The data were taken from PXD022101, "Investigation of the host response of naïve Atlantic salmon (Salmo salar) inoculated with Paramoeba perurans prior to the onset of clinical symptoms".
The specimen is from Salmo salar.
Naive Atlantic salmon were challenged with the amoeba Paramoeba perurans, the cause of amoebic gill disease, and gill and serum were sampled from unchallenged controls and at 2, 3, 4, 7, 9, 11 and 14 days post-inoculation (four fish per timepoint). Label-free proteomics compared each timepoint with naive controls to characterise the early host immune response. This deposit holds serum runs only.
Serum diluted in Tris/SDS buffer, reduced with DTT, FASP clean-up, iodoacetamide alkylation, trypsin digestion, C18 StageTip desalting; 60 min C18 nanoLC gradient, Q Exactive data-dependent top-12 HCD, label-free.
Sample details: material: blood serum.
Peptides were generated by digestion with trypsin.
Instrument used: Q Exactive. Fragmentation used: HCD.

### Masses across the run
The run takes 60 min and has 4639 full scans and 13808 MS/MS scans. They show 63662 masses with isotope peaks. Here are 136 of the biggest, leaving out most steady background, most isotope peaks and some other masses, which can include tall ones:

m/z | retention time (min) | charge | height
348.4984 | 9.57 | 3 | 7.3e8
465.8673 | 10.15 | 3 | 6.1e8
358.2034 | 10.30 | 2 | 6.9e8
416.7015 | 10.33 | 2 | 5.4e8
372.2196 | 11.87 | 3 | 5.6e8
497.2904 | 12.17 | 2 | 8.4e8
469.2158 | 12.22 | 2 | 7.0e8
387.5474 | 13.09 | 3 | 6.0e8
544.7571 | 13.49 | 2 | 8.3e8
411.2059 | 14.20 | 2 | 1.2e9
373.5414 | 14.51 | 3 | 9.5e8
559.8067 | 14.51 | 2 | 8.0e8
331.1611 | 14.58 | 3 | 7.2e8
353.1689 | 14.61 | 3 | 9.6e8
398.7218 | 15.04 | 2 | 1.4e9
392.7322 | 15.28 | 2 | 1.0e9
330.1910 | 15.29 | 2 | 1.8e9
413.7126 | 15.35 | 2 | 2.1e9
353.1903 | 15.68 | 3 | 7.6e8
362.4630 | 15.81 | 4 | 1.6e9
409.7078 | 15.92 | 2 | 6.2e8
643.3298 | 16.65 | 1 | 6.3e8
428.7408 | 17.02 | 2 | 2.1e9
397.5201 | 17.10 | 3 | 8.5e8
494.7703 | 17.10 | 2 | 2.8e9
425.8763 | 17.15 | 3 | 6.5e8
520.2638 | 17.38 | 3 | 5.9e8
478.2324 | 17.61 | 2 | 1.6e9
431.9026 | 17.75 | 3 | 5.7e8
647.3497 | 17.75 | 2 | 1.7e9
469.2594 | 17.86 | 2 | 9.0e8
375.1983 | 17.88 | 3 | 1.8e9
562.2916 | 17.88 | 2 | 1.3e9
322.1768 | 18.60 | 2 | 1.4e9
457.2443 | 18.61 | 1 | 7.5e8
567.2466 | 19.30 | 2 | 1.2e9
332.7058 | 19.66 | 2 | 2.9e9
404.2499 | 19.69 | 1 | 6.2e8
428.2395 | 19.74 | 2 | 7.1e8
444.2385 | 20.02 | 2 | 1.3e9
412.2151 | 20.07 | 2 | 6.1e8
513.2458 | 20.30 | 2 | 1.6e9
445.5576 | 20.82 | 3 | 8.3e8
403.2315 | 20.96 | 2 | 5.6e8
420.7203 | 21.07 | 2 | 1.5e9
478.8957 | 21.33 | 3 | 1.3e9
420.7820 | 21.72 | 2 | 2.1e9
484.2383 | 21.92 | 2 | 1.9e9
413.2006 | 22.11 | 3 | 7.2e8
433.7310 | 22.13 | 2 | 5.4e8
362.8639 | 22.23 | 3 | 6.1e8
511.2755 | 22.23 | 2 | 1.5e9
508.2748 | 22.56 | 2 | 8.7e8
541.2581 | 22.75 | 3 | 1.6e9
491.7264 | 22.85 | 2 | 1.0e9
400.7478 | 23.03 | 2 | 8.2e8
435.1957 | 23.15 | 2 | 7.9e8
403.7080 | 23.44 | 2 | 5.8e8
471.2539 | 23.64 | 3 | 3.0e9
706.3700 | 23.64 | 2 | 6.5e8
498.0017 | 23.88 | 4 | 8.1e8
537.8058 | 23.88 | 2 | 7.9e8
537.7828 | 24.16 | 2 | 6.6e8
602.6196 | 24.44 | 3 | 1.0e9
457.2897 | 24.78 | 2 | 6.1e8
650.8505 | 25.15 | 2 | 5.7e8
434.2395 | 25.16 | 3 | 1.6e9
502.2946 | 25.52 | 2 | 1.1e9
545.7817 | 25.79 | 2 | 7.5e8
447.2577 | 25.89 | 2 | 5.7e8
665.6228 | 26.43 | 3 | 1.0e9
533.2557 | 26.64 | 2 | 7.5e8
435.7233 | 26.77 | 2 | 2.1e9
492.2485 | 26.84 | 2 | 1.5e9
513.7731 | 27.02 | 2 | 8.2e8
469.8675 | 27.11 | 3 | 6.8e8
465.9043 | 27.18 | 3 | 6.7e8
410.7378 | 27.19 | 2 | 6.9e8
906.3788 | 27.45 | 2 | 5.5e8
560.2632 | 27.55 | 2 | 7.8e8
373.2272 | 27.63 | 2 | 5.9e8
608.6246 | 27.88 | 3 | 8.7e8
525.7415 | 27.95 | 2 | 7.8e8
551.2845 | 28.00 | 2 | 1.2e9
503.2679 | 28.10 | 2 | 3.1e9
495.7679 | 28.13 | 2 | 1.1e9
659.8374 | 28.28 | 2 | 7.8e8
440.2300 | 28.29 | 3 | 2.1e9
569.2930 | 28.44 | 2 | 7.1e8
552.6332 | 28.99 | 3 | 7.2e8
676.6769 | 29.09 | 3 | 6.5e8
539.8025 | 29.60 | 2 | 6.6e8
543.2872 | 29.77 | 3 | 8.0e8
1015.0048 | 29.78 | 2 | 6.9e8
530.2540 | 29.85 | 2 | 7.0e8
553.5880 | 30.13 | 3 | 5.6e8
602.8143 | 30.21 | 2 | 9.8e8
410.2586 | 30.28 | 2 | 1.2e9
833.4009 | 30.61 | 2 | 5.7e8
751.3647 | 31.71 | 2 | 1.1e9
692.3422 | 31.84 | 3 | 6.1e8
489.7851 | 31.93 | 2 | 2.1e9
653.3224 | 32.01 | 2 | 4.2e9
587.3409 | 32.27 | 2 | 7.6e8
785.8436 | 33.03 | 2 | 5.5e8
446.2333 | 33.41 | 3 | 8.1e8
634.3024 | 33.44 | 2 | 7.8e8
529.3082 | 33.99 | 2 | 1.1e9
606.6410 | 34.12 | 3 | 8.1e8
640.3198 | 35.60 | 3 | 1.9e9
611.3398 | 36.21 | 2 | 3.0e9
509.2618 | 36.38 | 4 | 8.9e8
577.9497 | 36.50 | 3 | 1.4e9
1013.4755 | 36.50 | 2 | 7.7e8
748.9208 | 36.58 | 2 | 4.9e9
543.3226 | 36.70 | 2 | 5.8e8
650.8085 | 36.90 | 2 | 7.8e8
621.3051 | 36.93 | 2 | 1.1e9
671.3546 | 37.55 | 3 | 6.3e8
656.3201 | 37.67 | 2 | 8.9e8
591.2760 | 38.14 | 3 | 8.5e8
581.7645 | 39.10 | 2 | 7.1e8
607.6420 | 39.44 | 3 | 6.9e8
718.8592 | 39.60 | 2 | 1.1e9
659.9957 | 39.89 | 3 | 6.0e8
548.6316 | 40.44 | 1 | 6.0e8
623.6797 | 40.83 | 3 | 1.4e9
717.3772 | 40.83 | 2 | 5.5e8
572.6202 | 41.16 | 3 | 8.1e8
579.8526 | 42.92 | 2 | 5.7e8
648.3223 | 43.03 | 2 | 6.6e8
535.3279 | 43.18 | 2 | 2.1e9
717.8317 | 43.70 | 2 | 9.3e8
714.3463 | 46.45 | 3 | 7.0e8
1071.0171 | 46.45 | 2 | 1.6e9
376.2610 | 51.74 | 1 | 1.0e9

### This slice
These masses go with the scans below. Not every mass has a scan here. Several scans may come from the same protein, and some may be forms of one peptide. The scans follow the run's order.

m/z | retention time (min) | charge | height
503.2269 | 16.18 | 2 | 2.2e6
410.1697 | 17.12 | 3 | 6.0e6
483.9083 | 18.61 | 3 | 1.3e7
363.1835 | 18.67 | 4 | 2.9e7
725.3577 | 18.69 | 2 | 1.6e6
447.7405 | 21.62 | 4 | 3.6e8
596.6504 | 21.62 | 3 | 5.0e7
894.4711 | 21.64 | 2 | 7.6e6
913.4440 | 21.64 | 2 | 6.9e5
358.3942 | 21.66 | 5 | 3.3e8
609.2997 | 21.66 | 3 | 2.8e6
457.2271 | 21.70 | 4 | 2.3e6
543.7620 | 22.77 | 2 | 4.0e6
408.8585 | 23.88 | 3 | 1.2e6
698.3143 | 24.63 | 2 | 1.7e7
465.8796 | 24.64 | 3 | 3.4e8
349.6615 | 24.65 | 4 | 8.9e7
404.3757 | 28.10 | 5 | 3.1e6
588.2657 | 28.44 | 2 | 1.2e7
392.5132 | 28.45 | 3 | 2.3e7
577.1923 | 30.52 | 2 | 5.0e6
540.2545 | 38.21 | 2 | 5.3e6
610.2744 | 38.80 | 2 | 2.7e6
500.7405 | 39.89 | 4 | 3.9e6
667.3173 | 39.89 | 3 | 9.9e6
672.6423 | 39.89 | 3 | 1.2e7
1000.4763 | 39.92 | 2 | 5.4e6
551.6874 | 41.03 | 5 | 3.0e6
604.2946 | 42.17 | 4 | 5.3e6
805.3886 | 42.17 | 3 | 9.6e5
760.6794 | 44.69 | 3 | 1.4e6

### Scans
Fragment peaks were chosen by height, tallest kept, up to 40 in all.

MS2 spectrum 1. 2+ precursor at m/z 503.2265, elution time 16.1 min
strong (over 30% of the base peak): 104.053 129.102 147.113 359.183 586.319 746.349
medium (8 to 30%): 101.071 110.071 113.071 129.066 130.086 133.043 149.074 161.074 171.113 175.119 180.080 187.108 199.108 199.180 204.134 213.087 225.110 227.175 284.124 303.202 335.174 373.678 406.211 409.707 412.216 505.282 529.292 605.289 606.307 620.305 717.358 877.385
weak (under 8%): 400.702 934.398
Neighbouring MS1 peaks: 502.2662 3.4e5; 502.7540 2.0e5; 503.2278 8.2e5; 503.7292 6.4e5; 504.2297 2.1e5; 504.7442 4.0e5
Interpretation: AGMC[Carbamidomethyl]GPEGVK [99%]
Fragment ions:
104.053  Imm-M
746.349  y7
586.319  y6
129.102  y1-H2O
147.113  y1
133.043  Imm-C(cam)
130.086  y1-NH3
373.678  y7++
303.202  y3
529.292  y5
129.066  b2
877.385  y8
284.124  internal GPE
101.071  a2

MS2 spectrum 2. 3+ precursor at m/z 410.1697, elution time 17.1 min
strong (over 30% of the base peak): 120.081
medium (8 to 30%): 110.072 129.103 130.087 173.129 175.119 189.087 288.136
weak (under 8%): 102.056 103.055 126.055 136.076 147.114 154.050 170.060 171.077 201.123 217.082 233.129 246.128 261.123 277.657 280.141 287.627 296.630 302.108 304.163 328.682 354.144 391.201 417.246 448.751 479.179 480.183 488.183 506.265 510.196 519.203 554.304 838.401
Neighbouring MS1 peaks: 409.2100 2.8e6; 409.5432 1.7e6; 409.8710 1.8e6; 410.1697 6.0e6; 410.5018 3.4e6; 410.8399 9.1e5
Interpretation: FGDTTDHIER with a potassium ion in place of a proton (+37.956 Da); the site is not settled [90%]
Fragment ions:
120.081  Imm-F
175.119  y1
110.072  Imm-H
189.087  internal DT-CO
417.246  y3
554.304  y4
304.163  y2
277.657  y4++
354.144  y5++
217.082  internal DT
102.056  Imm-E

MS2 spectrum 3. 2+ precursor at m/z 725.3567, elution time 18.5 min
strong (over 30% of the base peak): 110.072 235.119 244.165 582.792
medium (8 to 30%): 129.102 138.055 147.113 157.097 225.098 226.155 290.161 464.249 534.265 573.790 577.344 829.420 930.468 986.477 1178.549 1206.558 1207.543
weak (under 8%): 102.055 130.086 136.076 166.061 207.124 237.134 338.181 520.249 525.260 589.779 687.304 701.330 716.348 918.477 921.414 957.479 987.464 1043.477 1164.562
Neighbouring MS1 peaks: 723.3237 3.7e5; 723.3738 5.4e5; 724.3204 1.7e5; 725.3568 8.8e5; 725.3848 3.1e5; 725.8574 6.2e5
Interpretation: VGEPHTHLDGYPK [99%]
Fragment ions:
244.165  y2
110.072  Imm-H
582.792  y10++
235.119  internal PH
129.102  a2
226.155  y2-H2O
147.113  y1
464.249  y4
1206.558  b11
573.790  y10-H2O++
930.468  y8
829.420  y7
157.097  b2
986.477  b9
1178.549  a11
534.265  y9++
136.076  Imm-Y
716.348  precursor-H2O++
102.055  Imm-E
1043.477  b10
130.086  y1-NH3
525.260  y9-H2O++
207.124  internal PH-CO
520.249  b5

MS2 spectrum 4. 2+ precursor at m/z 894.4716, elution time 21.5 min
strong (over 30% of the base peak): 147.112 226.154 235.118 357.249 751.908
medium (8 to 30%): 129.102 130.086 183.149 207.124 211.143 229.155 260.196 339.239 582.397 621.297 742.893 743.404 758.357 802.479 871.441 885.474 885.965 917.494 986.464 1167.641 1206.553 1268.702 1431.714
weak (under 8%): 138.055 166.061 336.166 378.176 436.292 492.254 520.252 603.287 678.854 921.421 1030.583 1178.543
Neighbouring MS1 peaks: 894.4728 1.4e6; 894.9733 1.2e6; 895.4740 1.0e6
Against scan 3, this peptide measures about 338.23 Da heavier. Recurring here: scan 3's b5, b9, b11 and y1. Shifted by that mass, divided by the ion's charge: that scan's y2 to 582.397 (y5 here), y4 to 802.479 (y7 here), y7 to 1167.641 (y10 here), y8 to 1268.702 (y11 here), y10++ to 751.908 (y13++ here).
Interpretation: VGEPHTHLDGYPKPLK [99%]
Fragment ions:
357.249  y3
751.908  y13++
226.154  internal PK
235.118  internal PH
147.112  y1
129.102  a2
802.479  y7
1206.553  b11
183.149  internal PL-CO
582.397  y5
211.143  internal PL
885.965  precursor-NH3++
986.464  b9
885.474  precursor-H2O++
1167.641  y10
339.239  y3-H2O
1268.702  y11
871.441  b8
260.196  y2
130.086  y1-NH3
621.297  b6
207.124  internal PH-CO
758.357  b7
520.252  b5
1030.583  y9
436.292  internal PKPL
336.166  internal PHT
603.287  b6-H2O
492.254  a5

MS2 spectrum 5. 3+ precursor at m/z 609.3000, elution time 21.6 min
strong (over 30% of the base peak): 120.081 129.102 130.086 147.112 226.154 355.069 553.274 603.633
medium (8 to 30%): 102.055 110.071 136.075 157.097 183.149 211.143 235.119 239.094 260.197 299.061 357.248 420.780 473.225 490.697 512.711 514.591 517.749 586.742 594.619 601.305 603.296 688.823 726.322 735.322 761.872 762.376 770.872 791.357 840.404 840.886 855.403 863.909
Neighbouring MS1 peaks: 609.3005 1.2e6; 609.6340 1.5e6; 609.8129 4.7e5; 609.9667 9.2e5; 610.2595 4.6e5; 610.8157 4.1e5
Against scan 4, this peptide measures about 37.95 Da heavier. The peaks in common include scan 4's y1, y2 and y3. Moved by the same mass, divided by the ion's charge: that scan's y13++ to 770.872.
Interpretation: VGEPHTHLDGYPKPLK, carrying a calcium ion in place of two protons (+37.947 Da) at an undetermined site [90%]
Fragment ions:
129.102  a2
147.112  y1
130.086  y1-NH3
226.154  internal PK
603.633  precursor-NH3+++
762.376  y13-NH3++
357.248  y3
110.071  Imm-H
157.097  b2
136.075  Imm-Y
855.403  y15-NH3++
512.711  b9++
863.909  y15++
603.296  y10++
102.055  Imm-E
840.404  b15++
770.872  y13++
183.149  internal PL-CO
211.143  internal PL
735.322  b13++
761.872  y13-H2O++
726.322  b13-H2O++
235.119  internal PH
260.197  y2
473.225  internal PHTH

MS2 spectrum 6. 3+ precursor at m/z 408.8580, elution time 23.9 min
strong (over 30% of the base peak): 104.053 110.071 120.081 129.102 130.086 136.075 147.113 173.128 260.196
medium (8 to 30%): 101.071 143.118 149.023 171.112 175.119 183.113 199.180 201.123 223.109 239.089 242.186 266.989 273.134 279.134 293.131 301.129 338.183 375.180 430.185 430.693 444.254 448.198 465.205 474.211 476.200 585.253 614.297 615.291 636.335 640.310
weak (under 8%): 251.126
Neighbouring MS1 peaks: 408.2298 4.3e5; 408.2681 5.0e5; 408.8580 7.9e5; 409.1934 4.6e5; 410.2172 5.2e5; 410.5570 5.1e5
Interpretation: HYFHFQSMK [99%]
Fragment ions:
110.071  Imm-H
129.102  y1-H2O
120.081  Imm-F
147.113  y1
130.086  y1-NH3
136.075  Imm-Y
104.053  Imm-M
430.693  b6++
430.185  b3-H2O
301.129  b2
293.131  b4++
465.205  b7-H2O++
585.253  b4
448.198  b3
101.071  Imm-Q
474.211  b7++
640.310  y5
273.134  a2

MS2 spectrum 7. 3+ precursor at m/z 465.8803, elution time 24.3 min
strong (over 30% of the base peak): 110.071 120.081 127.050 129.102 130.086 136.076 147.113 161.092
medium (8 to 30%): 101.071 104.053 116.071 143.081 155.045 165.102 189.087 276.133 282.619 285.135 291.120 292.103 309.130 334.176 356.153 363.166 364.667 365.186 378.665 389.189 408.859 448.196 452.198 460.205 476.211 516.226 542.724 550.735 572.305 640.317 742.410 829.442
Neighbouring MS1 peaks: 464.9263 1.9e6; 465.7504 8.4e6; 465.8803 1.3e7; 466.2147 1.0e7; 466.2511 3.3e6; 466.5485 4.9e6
Compared with scan 6, this peptide measures about 171.07 Da heavier. Recurring here: that scan's y1 and y5. Shifted by that mass, divided by the ion's charge: that scan's b4++ to 378.665 (b6++ here), b6++ to 516.226 (b8++ here).
Interpretation: GNHYFHFQSMK [99%]
Fragment ions:
110.071  Imm-H
120.081  Imm-F
129.102  y1-H2O
130.086  y1-NH3
147.113  y1
136.076  Imm-Y
640.317  y5
365.186  y3
155.045  b2-NH3
378.665  b6++
104.053  Imm-M
292.103  b3-NH3
291.120  b3-H2O
285.135  internal FH
389.189  y6++
550.735  b9-H2O++
448.196  internal HYF
309.130  b3
276.133  internal FQ
516.226  b8++
460.205  precursor-NH3+++
452.198  b7++
101.071  Imm-Q
408.859  y9+++
363.166  internal FQS

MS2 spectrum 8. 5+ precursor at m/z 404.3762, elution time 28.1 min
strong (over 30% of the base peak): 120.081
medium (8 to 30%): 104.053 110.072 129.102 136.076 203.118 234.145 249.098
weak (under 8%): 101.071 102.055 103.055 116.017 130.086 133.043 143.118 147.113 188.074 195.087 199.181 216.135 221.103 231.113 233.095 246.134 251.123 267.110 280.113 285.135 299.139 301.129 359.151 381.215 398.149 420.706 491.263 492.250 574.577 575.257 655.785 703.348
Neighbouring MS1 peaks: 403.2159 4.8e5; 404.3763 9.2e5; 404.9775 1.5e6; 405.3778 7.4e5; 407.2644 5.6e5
Interpretation: FMEHYYC[Carbamidomethyl]FHGHQFSK [90%]
Fragment ions:
120.081  Imm-F
110.072  Imm-H
136.076  Imm-Y
129.102  y1-H2O
234.145  y2
104.053  Imm-M
249.098  internal EH-H2O
130.086  y1-NH3
147.113  y1
267.110  internal EH
251.123  a2
101.071  Imm-Q
420.706  y7++
133.043  Imm-C(cam)
246.134  y4-H2O++
655.785  y10++
195.087  internal HG
703.348  y6
398.149  internal MEH
381.215  y3
285.135  internal FH
301.129  internal HY
492.250  y4-NH3
102.055  Imm-E
491.263  y4-H2O
216.135  y2-H2O

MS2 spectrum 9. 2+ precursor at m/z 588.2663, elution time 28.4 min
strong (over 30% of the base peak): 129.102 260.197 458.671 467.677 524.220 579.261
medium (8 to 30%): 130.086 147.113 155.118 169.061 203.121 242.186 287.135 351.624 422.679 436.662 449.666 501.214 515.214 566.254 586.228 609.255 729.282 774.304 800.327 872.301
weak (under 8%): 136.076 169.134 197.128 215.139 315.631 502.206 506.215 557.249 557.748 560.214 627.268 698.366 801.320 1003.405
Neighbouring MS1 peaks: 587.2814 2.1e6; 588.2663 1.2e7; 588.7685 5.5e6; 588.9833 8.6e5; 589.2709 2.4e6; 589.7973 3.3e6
Interpretation: GQTVYDVDLK with a calcium ion in place of two protons (+37.947 Da) (unlocalised) [90%]
Fragment ions:
129.102  y1-H2O
579.261  precursor-H2O++
260.197  y2
147.113  y1
130.086  y1-NH3
609.255  y5-H2O
287.135  b3
169.061  b2-NH3
242.186  y2-H2O
136.076  Imm-Y
627.268  y5

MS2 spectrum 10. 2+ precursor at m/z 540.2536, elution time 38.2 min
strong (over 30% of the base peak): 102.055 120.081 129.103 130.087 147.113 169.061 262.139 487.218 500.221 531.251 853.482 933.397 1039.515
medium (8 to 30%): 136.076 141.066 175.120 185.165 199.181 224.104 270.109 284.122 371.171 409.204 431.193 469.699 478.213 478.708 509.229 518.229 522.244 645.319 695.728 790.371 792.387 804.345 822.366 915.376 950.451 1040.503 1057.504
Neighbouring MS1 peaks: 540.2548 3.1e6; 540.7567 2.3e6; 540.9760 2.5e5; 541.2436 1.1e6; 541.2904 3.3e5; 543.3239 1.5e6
Interpretation: EGTFTLFDK + a sodium ion in place of a proton (+21.982 Da) (site open) [90%]
Fragment ions:
147.113  y1
130.087  y1-NH3
120.081  Imm-F
129.103  y1-H2O
531.251  precursor-H2O++
933.397  b8
102.055  a1
169.061  b2-H2O
950.451  y8
645.319  y5
518.229  b5-H2O
284.122  y2
915.376  b8-H2O
270.109  b3-H2O
792.387  y6
431.193  y3

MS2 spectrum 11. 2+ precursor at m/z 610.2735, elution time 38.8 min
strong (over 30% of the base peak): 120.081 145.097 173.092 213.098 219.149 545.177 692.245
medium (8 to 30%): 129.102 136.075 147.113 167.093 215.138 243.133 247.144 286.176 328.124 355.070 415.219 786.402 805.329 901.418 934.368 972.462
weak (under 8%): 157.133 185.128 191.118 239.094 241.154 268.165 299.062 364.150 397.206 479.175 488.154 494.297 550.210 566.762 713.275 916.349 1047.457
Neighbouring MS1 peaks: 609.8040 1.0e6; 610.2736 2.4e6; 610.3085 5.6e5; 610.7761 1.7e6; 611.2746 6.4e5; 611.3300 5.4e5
Interpretation: TALELFGC[Carbamidomethyl]DH[Carbamidomethyl] [75%]
Fragment ions:
120.081  Imm-F
173.092  b2
213.098  y1
692.245  y5
545.177  y4
145.097  a2
243.133  internal LE
805.329  y6
286.176  b3
328.124  y2
215.138  internal LE-CO
934.368  y7
415.219  b4
185.128  internal AL
1047.457  y8
157.133  internal AL-CO
397.206  b4-H2O
488.154  y3
268.165  b3-H2O

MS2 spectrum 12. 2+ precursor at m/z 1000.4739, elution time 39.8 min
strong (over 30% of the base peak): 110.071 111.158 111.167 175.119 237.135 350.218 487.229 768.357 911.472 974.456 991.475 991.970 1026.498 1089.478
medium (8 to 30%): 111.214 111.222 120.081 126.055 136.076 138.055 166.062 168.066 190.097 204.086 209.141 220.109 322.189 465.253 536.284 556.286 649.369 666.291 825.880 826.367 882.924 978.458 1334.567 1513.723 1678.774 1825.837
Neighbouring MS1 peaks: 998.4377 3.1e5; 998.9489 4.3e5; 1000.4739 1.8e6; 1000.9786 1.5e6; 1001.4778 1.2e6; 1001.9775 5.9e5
Interpretation: VHLDAITSDDAGNIYAFR, carrying a sodium ion in place of a proton (+21.982 Da) at an undetermined site [90%]
Fragment ions:
911.472  y8
175.119  y1
237.135  b2
991.970  precursor-NH3++
1089.478  b10
1026.498  y9
974.456  b9
768.357  y14++
991.475  precursor-H2O++
350.218  b3
110.071  Imm-H
536.284  b5
1825.837  b17
649.369  b6
825.880  y15++
136.076  Imm-Y
120.081  Imm-F
1678.774  b16
465.253  b4
209.141  a2
556.286  y4
1334.567  y12-NH3
322.189  y2
666.291  b13++

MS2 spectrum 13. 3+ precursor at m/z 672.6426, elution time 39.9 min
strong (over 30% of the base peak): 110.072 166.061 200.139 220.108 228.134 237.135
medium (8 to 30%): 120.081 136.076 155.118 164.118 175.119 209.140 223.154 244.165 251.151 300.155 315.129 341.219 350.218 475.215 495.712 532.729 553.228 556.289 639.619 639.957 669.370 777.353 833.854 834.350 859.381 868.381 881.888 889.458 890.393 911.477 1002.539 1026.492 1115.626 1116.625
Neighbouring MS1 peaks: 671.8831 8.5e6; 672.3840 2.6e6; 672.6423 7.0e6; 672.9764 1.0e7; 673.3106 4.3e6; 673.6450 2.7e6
Interpretation: VHLDAITSDDAGNIYAFR with a calcium ion in place of two protons (+37.947 Da); the site is not settled [40%]
Fragment ions:
237.135  b2
110.072  Imm-H
200.139  internal NI-CO
228.134  internal NI
175.119  y1
209.140  a2
639.957  y17+++ M+1
890.393  y16++
911.477  y8
556.289  y4
136.076  Imm-Y
223.154  internal HL-CO
553.228  b10++
350.218  b3
251.151  internal HL
639.619  y17+++
1026.492  y9
834.350  y15++ M+1
881.888  y16-NH3++
300.155  internal LDA
495.712  b9++
669.370  y5
120.081  Imm-F
833.854  y15++

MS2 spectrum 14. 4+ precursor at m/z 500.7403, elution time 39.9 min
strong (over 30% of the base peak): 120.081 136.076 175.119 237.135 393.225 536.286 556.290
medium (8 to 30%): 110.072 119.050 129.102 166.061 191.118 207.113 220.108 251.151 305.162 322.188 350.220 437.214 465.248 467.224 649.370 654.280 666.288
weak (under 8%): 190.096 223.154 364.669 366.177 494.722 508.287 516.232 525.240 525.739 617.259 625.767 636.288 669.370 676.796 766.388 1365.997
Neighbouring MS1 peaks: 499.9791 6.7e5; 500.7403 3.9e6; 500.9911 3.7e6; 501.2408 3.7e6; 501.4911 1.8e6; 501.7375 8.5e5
The same neutral mass as scan 12, in a different charge state and at about the same time. The peaks in common include scan 12's b3, b4, b5, b6, b13++, y1, y2 and y4.
Interpretation: VHLDAITSDDAGNIYAFR, carrying a sodium ion in place of a proton (+21.982 Da) at an undetermined site [90%]
Fragment ions:
136.076  Imm-Y
393.225  y3
556.290  y4
175.119  y1
237.135  b2
536.286  b5
120.081  Imm-F
322.188  y2
110.072  Imm-H
350.220  b3
666.288  b13++
649.370  b6
305.162  y2-NH3
251.151  internal HL
437.214  internal HLDA
465.248  b4
766.388  y6-NH3
508.287  a5
223.154  internal HL-CO
366.177  internal HLD
617.259  y11-NH3++
669.370  y5
625.767  y11++

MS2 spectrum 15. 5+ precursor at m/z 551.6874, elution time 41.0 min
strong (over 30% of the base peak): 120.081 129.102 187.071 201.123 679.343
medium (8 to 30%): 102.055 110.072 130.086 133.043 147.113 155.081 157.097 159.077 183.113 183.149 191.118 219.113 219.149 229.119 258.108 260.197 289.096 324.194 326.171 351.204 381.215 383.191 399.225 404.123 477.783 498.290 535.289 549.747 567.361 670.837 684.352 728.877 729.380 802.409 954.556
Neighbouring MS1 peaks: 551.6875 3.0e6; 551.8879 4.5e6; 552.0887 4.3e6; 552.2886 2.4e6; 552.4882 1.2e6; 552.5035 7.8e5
Interpretation: EVLGVEGPIDAAFVC[Carbamidomethyl]QDHHIAHVIK [99%]
Fragment ions:
120.081  Imm-F
187.071  internal EG
201.123  a2
129.102  y1-H2O
679.343  y11++
159.077  internal EG-CO
102.055  a1
229.119  b2
381.215  b4-H2O
147.113  y1
324.194  b3-H2O
260.197  y2
477.783  y8++
729.380  y12++ M+1
110.072  Imm-H
326.171  internal PID
258.108  internal DAA
191.118  internal AF-CO
802.409  y13++
728.877  y12++
399.225  b4
133.043  Imm-C(cam)
684.352  b7
155.081  internal GP
670.837  y11-NH3++
383.191  internal VEGP
498.290  b5
157.097  internal GV
567.361  y5
535.289  y9++
219.113  internal AF
130.086  y1-NH3
404.123  internal C[Carbamidomethyl]QD
954.556  y8
289.096  internal C[Carbamidomethyl]Q

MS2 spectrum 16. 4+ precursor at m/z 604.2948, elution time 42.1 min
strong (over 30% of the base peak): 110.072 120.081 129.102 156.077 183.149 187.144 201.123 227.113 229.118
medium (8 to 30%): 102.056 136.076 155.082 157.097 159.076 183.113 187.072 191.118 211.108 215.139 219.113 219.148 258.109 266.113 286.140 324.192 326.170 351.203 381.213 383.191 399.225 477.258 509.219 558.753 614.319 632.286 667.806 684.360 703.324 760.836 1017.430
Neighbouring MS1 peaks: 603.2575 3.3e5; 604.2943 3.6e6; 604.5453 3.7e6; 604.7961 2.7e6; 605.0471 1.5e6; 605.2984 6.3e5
Against scan 15, the neutral mass is about 340.25 Da lighter. Shared peaks include scan 15's b2, b4 and b7. Shifted by that mass, divided by the ion's charge: that scan's y5 to 227.113 (y2 here), y8 to 614.319 (y5 here), y11++ to 509.219 (y8++ here), y12++ to 558.753 (y9++ here), y13++ to 632.286 (y10++ here).
Interpretation: EVLGVEGPIDAAFVC[Carbamidomethyl]QDHHIAH [99%]
Fragment ions:
156.077  y1
201.123  a2
120.081  Imm-F
110.072  Imm-H
129.102  internal GV-CO
227.113  y2
229.118  b2
632.286  y10++
258.109  internal DAA
324.192  b3-H2O
381.213  b4-H2O
760.836  y13++
187.072  internal EG
509.219  y8++
667.806  y11++
558.753  y9++
1017.430  y8
684.360  b7
326.170  internal PID
157.097  internal GV
399.225  b4
155.082  internal GP
703.324  y12++
383.191  internal VEGP
614.319  y5
219.113  internal AF
477.258  y4
102.056  a1
286.140  internal GVE
211.108  b2-H2O
191.118  internal AF-CO
159.076  internal EG-CO

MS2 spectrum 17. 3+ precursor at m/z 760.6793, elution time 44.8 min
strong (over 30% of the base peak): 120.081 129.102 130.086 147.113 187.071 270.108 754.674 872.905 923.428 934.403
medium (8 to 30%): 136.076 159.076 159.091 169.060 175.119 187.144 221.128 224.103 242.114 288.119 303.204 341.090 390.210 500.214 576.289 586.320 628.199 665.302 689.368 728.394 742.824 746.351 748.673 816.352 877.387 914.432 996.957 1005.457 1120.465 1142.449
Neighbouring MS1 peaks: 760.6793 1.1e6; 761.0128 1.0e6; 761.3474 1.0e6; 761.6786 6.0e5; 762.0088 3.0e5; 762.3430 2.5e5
Compared with scan 1, the neutral mass is about 1274.58 Da heavier. The peaks in common include scan 1's y1, y3, y6, y7 and y8.
Interpretation: EGTFTLFDKVDAGMC[Carbamidomethyl]GPEGVK and a sodium ion in place of a proton (+21.982 Da), position not fixed by the fragments [90%]
Fragment ions:
120.081  Imm-F
129.102  y1-H2O
147.113  y1
130.086  y1-NH3
270.108  b3-H2O
923.428  y17++
754.674  precursor-H2O+++
934.403  y9
187.071  b2
872.905  y16++
816.352  y15++
996.957  y18++
303.204  y3
746.351  y7
586.320  y6
1005.457  y10
169.060  b2-H2O
159.076  a2
877.387  y8
288.119  b3
665.302  b12-NH3++
914.432  y17-H2O++
1142.449  y11
742.824  y14++

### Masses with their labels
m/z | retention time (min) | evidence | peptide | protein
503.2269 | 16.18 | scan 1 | AGMC[Carbamidomethyl]GPEGVK | hpxa
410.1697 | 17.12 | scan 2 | FGDTTDHIER, carrying a potassium ion in place of a proton (+37.956 Da) at an undetermined site | hpxa
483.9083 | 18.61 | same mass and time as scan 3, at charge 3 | VGEPHTHLDGYPK | hpxa
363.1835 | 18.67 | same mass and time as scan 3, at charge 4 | VGEPHTHLDGYPK | hpxa
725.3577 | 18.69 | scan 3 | VGEPHTHLDGYPK | hpxa
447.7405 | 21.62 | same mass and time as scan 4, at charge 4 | VGEPHTHLDGYPKPLK | hpxa
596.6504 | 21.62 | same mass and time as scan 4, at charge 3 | VGEPHTHLDGYPKPLK | hpxa
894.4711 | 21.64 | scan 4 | VGEPHTHLDGYPKPLK | hpxa
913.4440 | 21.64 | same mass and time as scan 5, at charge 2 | VGEPHTHLDGYPKPLK + a calcium ion in place of two protons (+37.947 Da) (site open) | hpxa
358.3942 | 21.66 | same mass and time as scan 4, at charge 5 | VGEPHTHLDGYPKPLK | hpxa
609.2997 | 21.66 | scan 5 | VGEPHTHLDGYPKPLK, carrying a calcium ion in place of two protons (+37.947 Da) at an undetermined site | hpxa
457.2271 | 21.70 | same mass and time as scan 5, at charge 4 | VGEPHTHLDGYPKPLK and a calcium ion in place of two protons (+37.947 Da), position not fixed by the fragments | hpxa
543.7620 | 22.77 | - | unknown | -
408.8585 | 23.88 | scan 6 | HYFHFQSMK | hpxa
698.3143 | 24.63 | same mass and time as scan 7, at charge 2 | GNHYFHFQSMK | hpxa
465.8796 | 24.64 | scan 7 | GNHYFHFQSMK | hpxa
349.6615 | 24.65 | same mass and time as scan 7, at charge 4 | GNHYFHFQSMK | hpxa
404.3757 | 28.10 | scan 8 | FMEHYYC[Carbamidomethyl]FHGHQFSK | hpxa
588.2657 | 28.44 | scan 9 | GQTVYDVDLK with a calcium ion in place of two protons (+37.947 Da); the site is not settled | hpxa
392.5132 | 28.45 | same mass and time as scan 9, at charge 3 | GQTVYDVDLK with a calcium ion in place of two protons (+37.947 Da) (unlocalised) | hpxa
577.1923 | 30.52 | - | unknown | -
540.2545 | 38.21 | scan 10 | EGTFTLFDK, carrying a sodium ion in place of a proton (+21.982 Da) at an undetermined site | hpxa
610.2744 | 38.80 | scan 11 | TALELFGC[Carbamidomethyl]DH[Carbamidomethyl] (uncertain) | hpxa, if the peptide is right
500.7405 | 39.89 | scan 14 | VHLDAITSDDAGNIYAFR, carrying a sodium ion in place of a proton (+21.982 Da) at an undetermined site | hpxa
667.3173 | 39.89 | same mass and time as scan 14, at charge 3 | VHLDAITSDDAGNIYAFR with a sodium ion in place of a proton (+21.982 Da) (unlocalised) | hpxa
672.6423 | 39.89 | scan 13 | VHLDAITSDDAGNIYAFR with a calcium ion in place of two protons (+37.947 Da) (unlocalised) (only a guess) | hpxa, if the peptide is right
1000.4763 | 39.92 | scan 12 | VHLDAITSDDAGNIYAFR plus a sodium ion in place of a proton (+21.982 Da), site not determined | hpxa
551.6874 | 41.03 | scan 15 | EVLGVEGPIDAAFVC[Carbamidomethyl]QDHHIAHVIK | hpxa
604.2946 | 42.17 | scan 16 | EVLGVEGPIDAAFVC[Carbamidomethyl]QDHHIAH | hpxa
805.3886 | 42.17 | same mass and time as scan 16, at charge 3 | EVLGVEGPIDAAFVC[Carbamidomethyl]QDHHIAH | hpxa
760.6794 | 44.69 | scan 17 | EGTFTLFDKVDAGMC[Carbamidomethyl]GPEGVK with a sodium ion in place of a proton (+21.982 Da) (unlocalised) | hpxa

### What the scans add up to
- Scans 1, 2, 3, 4, 5, 6, 7, 8, 9, 10, 12, 14, 15, 16 and 17: 13 peptides of Hemopexin (hpxa, A0A1S3PQV6). These scans cover residues 207-221, 247-256, 262-279, 332-382, 391-411 and 415-425 of its 448 residues. Scans 11 and 13 may belong here too.